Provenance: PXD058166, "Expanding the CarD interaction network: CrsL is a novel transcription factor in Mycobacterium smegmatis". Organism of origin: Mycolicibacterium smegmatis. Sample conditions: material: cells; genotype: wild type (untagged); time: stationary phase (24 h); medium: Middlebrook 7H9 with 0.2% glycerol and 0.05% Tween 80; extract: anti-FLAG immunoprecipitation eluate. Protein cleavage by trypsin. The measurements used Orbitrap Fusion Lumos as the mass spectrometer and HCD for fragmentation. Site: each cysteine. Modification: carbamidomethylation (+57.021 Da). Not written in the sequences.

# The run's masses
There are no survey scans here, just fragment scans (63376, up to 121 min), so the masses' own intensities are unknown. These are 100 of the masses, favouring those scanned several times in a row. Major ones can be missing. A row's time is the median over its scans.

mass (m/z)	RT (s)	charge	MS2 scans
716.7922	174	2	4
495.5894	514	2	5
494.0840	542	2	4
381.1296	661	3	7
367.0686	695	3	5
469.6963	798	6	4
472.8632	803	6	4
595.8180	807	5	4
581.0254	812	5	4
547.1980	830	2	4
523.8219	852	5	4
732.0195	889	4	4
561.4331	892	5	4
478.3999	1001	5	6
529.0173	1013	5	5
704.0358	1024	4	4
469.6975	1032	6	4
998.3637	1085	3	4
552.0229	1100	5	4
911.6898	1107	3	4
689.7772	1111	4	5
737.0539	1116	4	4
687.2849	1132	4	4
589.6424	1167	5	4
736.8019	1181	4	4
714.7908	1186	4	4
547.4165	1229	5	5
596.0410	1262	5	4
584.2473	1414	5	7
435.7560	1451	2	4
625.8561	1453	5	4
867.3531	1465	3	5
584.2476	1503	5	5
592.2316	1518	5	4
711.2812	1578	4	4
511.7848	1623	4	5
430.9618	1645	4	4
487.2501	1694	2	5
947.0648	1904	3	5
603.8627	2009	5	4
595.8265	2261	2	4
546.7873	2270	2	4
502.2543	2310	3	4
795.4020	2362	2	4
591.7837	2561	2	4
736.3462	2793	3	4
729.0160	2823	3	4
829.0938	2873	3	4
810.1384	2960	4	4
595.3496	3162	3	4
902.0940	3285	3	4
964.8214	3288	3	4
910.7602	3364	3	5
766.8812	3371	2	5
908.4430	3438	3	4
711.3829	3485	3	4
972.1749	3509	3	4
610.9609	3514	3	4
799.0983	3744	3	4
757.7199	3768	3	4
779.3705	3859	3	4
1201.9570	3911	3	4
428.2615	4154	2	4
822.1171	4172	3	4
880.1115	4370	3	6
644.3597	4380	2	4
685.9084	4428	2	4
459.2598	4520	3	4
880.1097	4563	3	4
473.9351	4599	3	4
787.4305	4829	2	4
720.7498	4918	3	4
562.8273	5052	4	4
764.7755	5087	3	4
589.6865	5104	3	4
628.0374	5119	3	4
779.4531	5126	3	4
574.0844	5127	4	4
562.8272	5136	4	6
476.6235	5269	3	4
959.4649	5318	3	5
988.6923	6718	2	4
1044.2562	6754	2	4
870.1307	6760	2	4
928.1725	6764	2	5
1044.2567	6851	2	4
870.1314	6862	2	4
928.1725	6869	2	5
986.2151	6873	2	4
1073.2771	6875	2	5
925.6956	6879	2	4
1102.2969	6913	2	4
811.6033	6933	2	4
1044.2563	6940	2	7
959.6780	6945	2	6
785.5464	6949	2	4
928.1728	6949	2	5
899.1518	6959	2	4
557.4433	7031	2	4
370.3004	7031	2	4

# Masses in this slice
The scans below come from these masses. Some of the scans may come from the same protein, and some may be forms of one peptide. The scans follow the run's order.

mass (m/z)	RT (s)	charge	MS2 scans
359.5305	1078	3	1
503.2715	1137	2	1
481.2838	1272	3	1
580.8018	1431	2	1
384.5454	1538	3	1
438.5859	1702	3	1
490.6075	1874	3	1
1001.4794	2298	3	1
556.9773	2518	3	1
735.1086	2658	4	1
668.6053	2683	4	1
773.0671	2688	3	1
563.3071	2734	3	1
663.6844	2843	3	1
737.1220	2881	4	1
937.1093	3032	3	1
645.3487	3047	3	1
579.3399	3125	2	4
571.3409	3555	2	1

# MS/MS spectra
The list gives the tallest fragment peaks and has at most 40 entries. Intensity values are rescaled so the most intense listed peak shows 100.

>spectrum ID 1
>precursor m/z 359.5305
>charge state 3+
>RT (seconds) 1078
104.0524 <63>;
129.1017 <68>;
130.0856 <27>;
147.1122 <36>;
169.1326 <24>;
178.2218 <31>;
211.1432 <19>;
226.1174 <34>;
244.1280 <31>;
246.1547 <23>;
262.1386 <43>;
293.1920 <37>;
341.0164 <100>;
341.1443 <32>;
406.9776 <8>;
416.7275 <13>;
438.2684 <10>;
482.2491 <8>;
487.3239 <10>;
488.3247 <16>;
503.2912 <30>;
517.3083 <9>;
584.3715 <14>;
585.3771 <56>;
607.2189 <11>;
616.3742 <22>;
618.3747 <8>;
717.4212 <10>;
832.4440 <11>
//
Candidates, best first:
- LMDTLKEAR (99%)
Source protein: Proteasome-associated ATPase (mpa, A0QZ54)
Peak annotations:
y2: 246.1547
y4: 503.2912
y5: 616.3742
y6: 717.4212
y7: 832.4440
y7^2+: 416.7275
y8^2+: 482.2491
imm M: 104.0524

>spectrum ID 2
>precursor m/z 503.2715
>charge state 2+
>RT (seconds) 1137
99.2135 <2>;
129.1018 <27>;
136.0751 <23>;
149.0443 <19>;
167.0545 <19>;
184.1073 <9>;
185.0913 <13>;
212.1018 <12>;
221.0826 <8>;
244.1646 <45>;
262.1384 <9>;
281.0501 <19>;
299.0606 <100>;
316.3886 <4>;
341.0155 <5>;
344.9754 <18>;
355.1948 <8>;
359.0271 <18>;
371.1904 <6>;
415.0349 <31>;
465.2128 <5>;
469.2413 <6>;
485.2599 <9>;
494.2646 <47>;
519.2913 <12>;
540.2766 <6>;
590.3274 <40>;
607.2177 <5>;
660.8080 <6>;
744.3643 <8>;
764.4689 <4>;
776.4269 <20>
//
Candidates, best first:
- QTSVAFQPK (99%)
Source protein: Mycosin-1 (mycP1, A0QNL1)
Peak annotations:
y2: 244.1646
y4: 519.2913
y5: 590.3274
y7: 776.4269
y1-H2O: 129.1018
y3-NH3: 355.1948
b2-H2O: 212.1018
b5-H2O: 469.2413
b7-H2O: 744.3643
prec-H2O^2+: 494.2646

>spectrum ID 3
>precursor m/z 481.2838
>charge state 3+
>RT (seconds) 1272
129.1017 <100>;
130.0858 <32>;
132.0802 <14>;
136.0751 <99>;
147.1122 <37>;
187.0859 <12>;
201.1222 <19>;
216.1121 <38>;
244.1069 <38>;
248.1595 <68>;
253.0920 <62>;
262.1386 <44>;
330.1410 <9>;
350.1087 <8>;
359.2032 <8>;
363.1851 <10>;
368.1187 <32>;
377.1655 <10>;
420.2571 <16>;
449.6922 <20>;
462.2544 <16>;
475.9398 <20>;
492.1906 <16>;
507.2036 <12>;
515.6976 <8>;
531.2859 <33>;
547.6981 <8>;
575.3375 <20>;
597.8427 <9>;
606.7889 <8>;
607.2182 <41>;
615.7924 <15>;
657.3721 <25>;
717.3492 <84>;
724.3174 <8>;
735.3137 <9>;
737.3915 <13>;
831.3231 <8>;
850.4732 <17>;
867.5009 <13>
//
Candidates, best first:
- KLRPGDSLLVDTK (99%)
Source protein: Proteasome-associated ATPase (mpa, A0QZ54)
Peak annotations:
y1: 147.1122
y2: 248.1595
y3: 363.1851
y4: 462.2544
y5: 575.3375
y12^2+: 657.3721
b8: 867.5009
b11^2+: 597.8427
y1-H2O: 129.1017
y1-NH3: 130.0858
b7-NH3: 737.3915
b8-NH3: 850.4732

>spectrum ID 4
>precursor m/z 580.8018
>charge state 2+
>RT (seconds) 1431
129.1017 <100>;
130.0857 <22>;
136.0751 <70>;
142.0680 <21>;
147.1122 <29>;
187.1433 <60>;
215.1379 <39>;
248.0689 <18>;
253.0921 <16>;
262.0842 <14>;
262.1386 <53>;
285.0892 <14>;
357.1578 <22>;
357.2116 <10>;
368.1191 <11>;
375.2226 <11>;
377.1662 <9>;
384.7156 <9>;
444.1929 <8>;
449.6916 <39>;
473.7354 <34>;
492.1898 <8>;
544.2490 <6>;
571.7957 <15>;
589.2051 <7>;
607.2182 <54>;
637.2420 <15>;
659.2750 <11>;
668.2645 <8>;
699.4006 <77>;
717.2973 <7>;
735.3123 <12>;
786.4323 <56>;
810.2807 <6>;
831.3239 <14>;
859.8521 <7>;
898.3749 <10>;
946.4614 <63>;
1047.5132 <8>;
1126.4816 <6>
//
Candidates, best first:
- LTCSPNIEVK (99%)
Source protein: Proteasome-associated ATPase (mpa, A0QZ54)
Peak annotations:
y1: 147.1122
y3: 375.2226
y6: 699.4006
y7: 786.4323
y8: 946.4614
y8^2+: 473.7354
y9: 1047.5132
b2: 215.1379
y1-H2O: 129.1017
y1-NH3: 130.0857
y3-H2O: 357.2116
y7-H2O^2+: 384.7156
b3-H2O: 357.1578
b4-H2O: 444.1929
a2: 187.1433
prec-H2O^2+: 571.7957
internal-CS: 248.0689
internal-TC: 262.0842

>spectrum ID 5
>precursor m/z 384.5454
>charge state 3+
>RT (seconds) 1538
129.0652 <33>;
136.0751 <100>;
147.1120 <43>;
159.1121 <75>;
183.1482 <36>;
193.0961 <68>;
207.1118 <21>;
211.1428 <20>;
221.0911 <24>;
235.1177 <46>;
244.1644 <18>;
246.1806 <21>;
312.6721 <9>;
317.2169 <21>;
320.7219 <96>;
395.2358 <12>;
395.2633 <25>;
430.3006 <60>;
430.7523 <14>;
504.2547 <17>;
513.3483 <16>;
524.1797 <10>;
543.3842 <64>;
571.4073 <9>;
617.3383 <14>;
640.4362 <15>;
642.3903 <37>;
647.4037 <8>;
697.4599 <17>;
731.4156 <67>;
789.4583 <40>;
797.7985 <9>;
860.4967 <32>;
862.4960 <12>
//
Candidates, best first:
- AGYAFERIPK (99%)
Source protein: Proteasome-associated ATPase (mpa, A0QZ54)
Peak annotations:
y1: 147.1120
y2: 244.1644
y4: 513.3483
y5: 642.3903
y6: 789.4583
y6^2+: 395.2358
y7: 860.4967
y7^2+: 430.7523
b2: 129.0652
internal-AFER: 504.2547
imm Y: 136.0751

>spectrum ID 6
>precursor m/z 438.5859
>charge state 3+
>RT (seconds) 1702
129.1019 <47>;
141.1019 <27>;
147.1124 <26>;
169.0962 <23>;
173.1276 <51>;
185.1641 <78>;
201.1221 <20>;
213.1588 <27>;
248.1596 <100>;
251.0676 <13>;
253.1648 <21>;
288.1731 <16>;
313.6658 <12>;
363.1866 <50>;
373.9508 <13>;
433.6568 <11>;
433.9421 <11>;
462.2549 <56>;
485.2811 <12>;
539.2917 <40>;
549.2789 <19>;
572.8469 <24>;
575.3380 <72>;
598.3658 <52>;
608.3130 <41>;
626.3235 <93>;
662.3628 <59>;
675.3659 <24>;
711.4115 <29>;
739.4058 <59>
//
Relative to scan 3, this peptide measures about 128.09 Da lighter. Recurring here: that scan's y1, y2, y3, y4 and y5. Shifted by that mass: scan 3's b8 to 739.4058 (b7 here).
Candidates, best first:
- LRPGDSLLVDTK (99%)
Source protein: Proteasome-associated ATPase (mpa, A0QZ54)
Peak annotations:
y1: 147.1124
y2: 248.1596
y3: 363.1866
y4: 462.2549
y5: 575.3380
y5^2+: 288.1731
b5: 539.2917
b6: 626.3235
b6^2+: 313.6658
b7: 739.4058
y1-H2O: 129.1019
b2-NH3: 253.1648
b6-H2O: 608.3130
a7: 711.4115
internal-SL-CO: 173.1276
internal-LV-CO: 185.1641
internal-SL: 201.1221
internal-LV: 213.1588

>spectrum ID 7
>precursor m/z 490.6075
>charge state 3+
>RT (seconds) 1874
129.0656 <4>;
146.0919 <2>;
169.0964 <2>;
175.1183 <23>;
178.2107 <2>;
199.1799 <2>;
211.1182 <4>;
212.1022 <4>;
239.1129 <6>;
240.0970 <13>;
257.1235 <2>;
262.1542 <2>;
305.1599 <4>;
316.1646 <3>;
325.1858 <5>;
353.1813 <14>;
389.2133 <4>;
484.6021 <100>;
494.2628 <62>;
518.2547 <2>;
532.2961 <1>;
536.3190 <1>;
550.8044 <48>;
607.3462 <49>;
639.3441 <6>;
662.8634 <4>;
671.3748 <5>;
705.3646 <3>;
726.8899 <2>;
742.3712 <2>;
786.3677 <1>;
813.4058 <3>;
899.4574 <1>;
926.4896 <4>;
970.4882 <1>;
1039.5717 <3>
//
Candidates, best first:
- QQLLALREEVDR (99%)
Source protein: Proteasome-associated ATPase (mpa, A0QZ54)
Peak annotations:
y1: 175.1183
y3: 389.2133
y4: 518.2547
y8^2+: 494.2628
y9^2+: 550.8044
y10^2+: 607.3462
y11^2+: 671.3748
b2: 257.1235
y6-NH3: 786.3677
y7-NH3: 899.4574
y8-NH3: 970.4882
y11-NH3^2+: 662.8634
b2-H2O: 239.1129
b2-NH3: 240.0970
b3-NH3: 353.1813
b5-H2O: 536.3190
b9-H2O^2+: 532.2961
b11-H2O^2+: 639.3441
prec-H2O^3+: 484.6021

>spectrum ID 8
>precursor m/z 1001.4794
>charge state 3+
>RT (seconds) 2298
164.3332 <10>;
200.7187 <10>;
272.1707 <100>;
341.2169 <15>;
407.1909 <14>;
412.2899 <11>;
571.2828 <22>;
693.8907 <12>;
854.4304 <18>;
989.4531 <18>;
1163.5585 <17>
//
Candidates, best first:
- GAVIVVAAGNTGQDCSQNPPPDPSVPSDPR (60%)
Source protein: Mycosin-1 (mycP1, A0QNL1), if the peptide is right
Peak annotations:
y2: 272.1707
y5: 571.2828
y8: 854.4304
y11: 1163.5585
b4: 341.2169
internal-PPPD: 407.1909

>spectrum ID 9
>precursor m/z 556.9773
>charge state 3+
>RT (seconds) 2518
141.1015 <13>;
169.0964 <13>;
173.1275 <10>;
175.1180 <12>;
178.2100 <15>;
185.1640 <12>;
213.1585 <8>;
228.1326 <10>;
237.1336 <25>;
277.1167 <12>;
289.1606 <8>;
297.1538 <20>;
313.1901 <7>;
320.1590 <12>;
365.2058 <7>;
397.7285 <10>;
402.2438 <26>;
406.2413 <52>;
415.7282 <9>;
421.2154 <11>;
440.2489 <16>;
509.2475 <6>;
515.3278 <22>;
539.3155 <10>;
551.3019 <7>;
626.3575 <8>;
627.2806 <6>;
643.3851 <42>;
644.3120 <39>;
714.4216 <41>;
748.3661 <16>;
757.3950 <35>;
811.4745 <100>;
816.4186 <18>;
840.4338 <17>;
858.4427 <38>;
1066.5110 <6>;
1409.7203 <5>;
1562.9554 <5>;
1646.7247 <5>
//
Candidates, best first:
- QRFPDLTPAQIINR (99%)
Source protein: Mycosin-1 (mycP1, A0QNL1)
Peak annotations:
y1: 175.1180
y2: 289.1606
y3: 402.2438
y4: 515.3278
y5: 643.3851
y6: 714.4216
y7: 811.4745
y7^2+: 406.2413
b5: 644.3120
b6: 757.3950
b7: 858.4427
y5-NH3: 626.3575
y7-NH3^2+: 397.7285
b5-NH3: 627.2806
b7-H2O: 840.4338
b7-NH3^2+: 421.2154
prec-NH3^3+: 551.3019
internal-PA-CO: 141.1015
internal-PA: 169.0964
internal-IN: 228.1326
internal-PAQ: 297.1538

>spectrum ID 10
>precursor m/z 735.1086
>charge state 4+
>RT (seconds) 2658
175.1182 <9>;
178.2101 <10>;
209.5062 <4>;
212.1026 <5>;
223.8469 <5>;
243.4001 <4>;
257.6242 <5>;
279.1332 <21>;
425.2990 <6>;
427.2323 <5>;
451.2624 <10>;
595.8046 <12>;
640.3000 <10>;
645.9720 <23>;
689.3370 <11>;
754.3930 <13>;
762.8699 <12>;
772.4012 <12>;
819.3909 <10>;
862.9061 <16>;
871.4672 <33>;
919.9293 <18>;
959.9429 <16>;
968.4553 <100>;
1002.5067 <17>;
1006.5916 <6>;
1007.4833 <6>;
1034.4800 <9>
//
Candidates, best first:
- KICATPTVMPNSNFADRPWANDYLR (90%)
Source protein: Mycosin-1 (mycP1, A0QNL1)
Peak annotations:
y1: 175.1182
y3: 451.2624
y9^2+: 595.8046
y13^2+: 819.3909
y14^2+: 862.9061
y15^2+: 919.9293
y16^2+: 968.4553
y16^3+: 645.9720
b7: 772.4012
b8: 871.4672
b9: 1002.5067
y16-NH3^2+: 959.9429
b7-H2O: 754.3930
b8-H2O^2+: 427.2323
internal-PN: 212.1026

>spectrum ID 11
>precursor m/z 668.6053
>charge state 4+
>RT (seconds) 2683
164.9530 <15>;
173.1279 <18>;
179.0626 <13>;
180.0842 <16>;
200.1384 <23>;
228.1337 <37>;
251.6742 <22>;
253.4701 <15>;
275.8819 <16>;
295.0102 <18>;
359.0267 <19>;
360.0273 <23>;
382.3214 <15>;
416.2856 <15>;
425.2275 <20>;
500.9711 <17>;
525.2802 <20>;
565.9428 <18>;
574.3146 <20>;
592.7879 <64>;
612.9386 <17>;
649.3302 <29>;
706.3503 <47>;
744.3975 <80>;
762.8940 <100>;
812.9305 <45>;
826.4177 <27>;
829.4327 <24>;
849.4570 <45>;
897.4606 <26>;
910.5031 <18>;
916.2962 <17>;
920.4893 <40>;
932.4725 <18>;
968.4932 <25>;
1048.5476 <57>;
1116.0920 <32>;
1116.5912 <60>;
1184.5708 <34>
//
Candidates, best first:
- SVVHAANLGAQVINISEAACYKVTR (90%)
Source protein: Mycosin-1 (mycP1, A0QNL1)
Peak annotations:
y6: 826.4177
y7: 897.4606
y8: 968.4932
y10: 1184.5708
y10^2+: 592.7879
y11^2+: 649.3302
y12^2+: 706.3503
y13^2+: 762.8940
b9: 849.4570
b9^2+: 425.2275
b10: 920.4893
b11: 1048.5476
b12^2+: 574.3146
y21-H2O^2+: 1116.0920
internal-NL-CO: 200.1384
internal-NL: 228.1337
y21-H2O^2+ M+1: 1116.5912

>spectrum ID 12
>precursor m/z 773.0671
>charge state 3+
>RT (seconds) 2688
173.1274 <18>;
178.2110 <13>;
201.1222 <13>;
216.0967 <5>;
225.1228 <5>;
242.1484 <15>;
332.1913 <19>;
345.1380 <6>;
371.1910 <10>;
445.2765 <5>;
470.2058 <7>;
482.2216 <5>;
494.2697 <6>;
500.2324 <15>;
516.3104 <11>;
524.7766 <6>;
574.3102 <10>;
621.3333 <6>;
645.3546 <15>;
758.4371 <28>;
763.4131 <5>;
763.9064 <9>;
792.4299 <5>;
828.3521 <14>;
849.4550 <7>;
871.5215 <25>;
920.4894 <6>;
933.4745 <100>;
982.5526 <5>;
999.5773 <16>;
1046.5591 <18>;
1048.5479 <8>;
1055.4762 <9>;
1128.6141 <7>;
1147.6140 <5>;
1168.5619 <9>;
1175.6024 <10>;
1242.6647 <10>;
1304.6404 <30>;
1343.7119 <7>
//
Candidates, best first:
- SVVHAANLGAQVINISEAACYK at M+2 (90%)
Source protein: Mycosin-1 (mycP1, A0QNL1)
Peak annotations:
y3: 470.2058
y7: 828.3521
y9: 1055.4762
y10: 1168.5619
b5: 494.2697
b8: 792.4299
b9: 849.4550
b10: 920.4894
b11: 1048.5479
b11^2+: 524.7766
b12: 1147.6140
b12^2+: 574.3102

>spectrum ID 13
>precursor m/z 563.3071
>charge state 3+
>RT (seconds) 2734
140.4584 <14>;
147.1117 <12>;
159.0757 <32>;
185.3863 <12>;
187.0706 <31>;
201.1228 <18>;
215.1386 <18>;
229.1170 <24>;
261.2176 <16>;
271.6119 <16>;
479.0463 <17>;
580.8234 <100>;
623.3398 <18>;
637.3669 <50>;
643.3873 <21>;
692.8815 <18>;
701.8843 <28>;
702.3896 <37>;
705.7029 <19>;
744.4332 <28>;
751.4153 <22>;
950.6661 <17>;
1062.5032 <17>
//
Candidates, best first:
- DAVELPFLHKDLYK (90%)
Source protein: Proteasome-associated ATPase (mpa, A0QZ54)
Peak annotations:
y1: 147.1117
y9^2+: 580.8234
y10^2+: 637.3669
y11^2+: 701.8843
y12^2+: 751.4153
b2: 187.0706
y11-H2O^2+: 692.8815
a2: 159.0757
internal-VE-CO: 201.1228
internal-VE: 229.1170
y11^2+ M+1: 702.3896

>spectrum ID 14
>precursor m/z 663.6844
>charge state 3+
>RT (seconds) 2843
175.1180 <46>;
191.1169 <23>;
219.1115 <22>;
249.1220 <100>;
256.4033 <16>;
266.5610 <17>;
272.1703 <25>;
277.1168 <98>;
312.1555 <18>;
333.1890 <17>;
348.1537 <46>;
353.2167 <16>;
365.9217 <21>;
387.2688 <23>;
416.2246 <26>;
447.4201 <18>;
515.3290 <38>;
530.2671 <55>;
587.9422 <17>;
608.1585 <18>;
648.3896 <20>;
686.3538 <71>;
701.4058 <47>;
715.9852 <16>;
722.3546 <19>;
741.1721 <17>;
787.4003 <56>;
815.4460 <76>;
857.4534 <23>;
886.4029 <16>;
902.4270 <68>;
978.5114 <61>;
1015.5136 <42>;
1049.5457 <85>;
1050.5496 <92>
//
Candidates, best first:
- FATGAGVTVAVIDTGVNGSPR (90%)
Source protein: Mycosin-1 (mycP1, A0QNL1)
Peak annotations:
y1: 175.1180
y2: 272.1703
y4: 416.2246
y5: 530.2671
y7: 686.3538
y8: 787.4003
y9: 902.4270
y10: 1015.5136
b2: 219.1115
b10-H2O: 857.4534
a2: 191.1169
Another precursor seems to contribute: FEAYNWQVIR, charge 2, m/z 663.33; its peaks: b2 277.1168, b3 348.1537, y3 387.2688, y4 515.3290, y5 701.4058, y6 815.4460, y7 978.5114, y8 1049.5457

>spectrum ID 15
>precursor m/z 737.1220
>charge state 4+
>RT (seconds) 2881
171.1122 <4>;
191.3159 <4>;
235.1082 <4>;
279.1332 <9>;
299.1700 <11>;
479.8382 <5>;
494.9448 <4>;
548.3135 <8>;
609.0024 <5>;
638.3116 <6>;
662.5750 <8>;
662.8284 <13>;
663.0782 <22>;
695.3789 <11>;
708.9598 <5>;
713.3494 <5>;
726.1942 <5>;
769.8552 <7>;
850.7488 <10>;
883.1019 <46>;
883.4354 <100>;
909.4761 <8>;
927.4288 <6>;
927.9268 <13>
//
Candidates, best first:
- LGQPPSGYGVLLATHDDDTVDVFTSGRK (60%)
Source protein: Proteasome-associated ATPase (mpa, A0QZ54), if the peptide is right
Peak annotations:
y5: 548.3135
y6: 695.3789
y8: 909.4761
y24^3+: 850.7488
y25^3+: 883.1019
y25^4+: 662.5750
b2: 171.1122
b3: 299.1700
y25^4+ M+1: 662.8284
y25^4+ M+2: 663.0782
y25^3+ M+1: 883.4354

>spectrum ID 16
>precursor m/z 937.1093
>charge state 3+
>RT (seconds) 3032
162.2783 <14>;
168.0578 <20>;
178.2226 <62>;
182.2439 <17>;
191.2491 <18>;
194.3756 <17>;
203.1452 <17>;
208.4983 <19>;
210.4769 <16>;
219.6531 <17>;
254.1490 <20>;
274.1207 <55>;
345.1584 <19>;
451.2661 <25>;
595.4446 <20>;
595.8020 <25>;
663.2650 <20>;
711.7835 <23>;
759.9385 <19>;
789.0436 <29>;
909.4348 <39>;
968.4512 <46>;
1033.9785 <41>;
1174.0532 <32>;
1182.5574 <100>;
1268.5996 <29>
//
Against scan 10, the neutral mass is about 128.10 Da lighter. The peaks in common include scan 10's y3, y9^2+ and y16^2+.
Candidates, best first:
- ICATPTVMPNSNFADRPWANDYLR (90%)
Source protein: Mycosin-1 (mycP1, A0QNL1)
Peak annotations:
y3: 451.2661
y9^2+: 595.8020
y16^2+: 968.4512
y17^2+: 1033.9785
y20^2+: 1182.5574
y22^2+: 1268.5996
b2: 274.1207
b3: 345.1584
y20-NH3^2+: 1174.0532

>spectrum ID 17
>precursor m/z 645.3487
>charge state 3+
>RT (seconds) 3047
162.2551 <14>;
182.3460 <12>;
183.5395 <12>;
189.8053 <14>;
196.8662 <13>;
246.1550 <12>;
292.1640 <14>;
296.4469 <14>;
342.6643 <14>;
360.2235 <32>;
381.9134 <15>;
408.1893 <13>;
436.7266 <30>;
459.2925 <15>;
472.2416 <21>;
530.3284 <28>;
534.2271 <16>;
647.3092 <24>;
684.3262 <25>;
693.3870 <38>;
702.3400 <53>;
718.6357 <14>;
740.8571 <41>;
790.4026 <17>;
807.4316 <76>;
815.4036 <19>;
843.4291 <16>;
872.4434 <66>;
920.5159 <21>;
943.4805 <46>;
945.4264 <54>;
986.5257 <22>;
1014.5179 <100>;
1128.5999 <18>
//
Candidates, best first:
- RIDETSLGAAINYAVNVK (99%)
Source protein: Mycosin-1 (mycP1, A0QNL1)
Peak annotations:
y3: 360.2235
y4: 459.2925
y5: 530.3284
y6: 693.3870
y7: 807.4316
y8: 920.5159
b6: 702.3400
b8: 872.4434
b8^2+: 436.7266
b9: 943.4805
b9^2+: 472.2416
b10: 1014.5179
y7-NH3: 790.4026
b6-H2O: 684.3262
b6-H2O^2+: 342.6643
a10: 986.5257

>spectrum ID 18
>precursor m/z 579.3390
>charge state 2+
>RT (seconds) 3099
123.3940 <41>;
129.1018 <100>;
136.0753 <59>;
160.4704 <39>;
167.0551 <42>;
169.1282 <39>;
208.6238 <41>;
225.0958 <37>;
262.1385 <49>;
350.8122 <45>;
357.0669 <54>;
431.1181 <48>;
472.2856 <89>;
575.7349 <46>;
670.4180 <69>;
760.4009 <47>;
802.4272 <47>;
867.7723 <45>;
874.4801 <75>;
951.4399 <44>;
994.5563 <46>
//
Candidates, best first:
- GLLGM[+15.9949]VVPSLR (90%)
Source protein: Limonene-1,2-epoxide hydrolase (MSMEI_2632, I7FC36)
Peak annotations:
y4: 472.2856
y6: 670.4180
y8: 874.4801

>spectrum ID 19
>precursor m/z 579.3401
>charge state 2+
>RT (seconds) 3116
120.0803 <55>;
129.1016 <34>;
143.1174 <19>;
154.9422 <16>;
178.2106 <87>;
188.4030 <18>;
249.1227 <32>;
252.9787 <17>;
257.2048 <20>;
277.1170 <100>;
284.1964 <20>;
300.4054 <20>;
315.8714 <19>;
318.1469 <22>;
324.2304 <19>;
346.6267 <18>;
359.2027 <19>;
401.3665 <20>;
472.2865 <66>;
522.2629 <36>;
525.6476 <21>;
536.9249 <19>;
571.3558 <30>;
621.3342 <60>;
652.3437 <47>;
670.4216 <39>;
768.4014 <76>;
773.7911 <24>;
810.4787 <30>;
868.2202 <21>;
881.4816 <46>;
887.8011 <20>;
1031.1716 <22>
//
Candidates, best first:
- GLLGM[+15.9949]VVPSLR (90%)
Source protein: Limonene-1,2-epoxide hydrolase (MSMEI_2632, I7FC36)
Peak annotations:
y4: 472.2865
y5: 571.3558
y6: 670.4216
b3: 284.1964
y8-CH4SO: 810.4787
a2: 143.1174

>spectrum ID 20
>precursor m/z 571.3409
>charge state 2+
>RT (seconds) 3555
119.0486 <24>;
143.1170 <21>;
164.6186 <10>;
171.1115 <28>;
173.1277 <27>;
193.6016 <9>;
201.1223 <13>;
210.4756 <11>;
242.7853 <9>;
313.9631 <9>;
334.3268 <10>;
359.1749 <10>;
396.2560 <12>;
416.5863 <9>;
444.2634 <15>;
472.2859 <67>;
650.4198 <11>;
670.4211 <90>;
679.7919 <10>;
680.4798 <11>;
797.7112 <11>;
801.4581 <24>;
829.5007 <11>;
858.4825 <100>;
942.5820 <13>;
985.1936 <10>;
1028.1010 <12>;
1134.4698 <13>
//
Relative to scan 18, the neutral mass is about 16.00 Da lighter. The peaks in common include that scan's y4 and y6. Moved by the same mass: scan 18's y8 to 858.4825.
Candidates, best first:
- GLLGMVVPSLR (99%)
Source protein: Limonene-1,2-epoxide hydrolase (MSMEI_2632, I7FC36)
Peak annotations:
y4: 472.2859
y6: 670.4211
y7: 801.4581
y8: 858.4825
b2: 171.1115
a2: 143.1170
internal-SL-CO: 173.1277
internal-SL: 201.1223

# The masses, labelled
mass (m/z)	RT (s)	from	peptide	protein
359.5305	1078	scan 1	LMDTLKEAR	mpa
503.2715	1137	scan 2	QTSVAFQPK	mycP1
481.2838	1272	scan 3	KLRPGDSLLVDTK	mpa
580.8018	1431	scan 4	LTCSPNIEVK	mpa
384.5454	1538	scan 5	AGYAFERIPK	mpa
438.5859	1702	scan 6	LRPGDSLLVDTK	mpa
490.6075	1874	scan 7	QQLLALREEVDR	mpa
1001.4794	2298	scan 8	GAVIVVAAGNTGQDCSQNPPPDPSVPSDPR (uncertain)	mycP1, if the peptide is right
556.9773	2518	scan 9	QRFPDLTPAQIINR	mycP1
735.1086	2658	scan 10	KICATPTVMPNSNFADRPWANDYLR	mycP1
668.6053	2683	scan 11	SVVHAANLGAQVINISEAACYKVTR	mycP1
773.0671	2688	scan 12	SVVHAANLGAQVINISEAACYK at M+2	mycP1
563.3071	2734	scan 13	DAVELPFLHKDLYK	mpa
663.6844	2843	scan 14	FATGAGVTVAVIDTGVNGSPR	mycP1
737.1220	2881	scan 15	LGQPPSGYGVLLATHDDDTVDVFTSGRK (uncertain)	mpa, if the peptide is right
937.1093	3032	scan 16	ICATPTVMPNSNFADRPWANDYLR	mycP1
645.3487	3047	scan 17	RIDETSLGAAINYAVNVK	mycP1
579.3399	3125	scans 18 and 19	GLLGM[+15.9949]VVPSLR	Limonene-1,2-epoxide hydrolase (I7FC36)
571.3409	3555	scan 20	GLLGMVVPSLR	Limonene-1,2-epoxide hydrolase (I7FC36)

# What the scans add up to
- Scans 1, 3, 4, 5, 6, 7 and 13: 7 peptides of Proteasome-associated ATPase (mpa, A0QZ54). These scans cover residues 77-97, 128-137, 217-239 and 270-283 of its 613 residues. Scan 15 may belong here too.
- Scans 2, 9, 10, 11, 12, 14, 16 and 17: 8 peptides of Mycosin-1 (mycP1, A0QNL1). These scans cover residues 49-73, 80-100, 155-163, 187-229 and 349-362 of its 449 residues. Scan 8 may belong here too.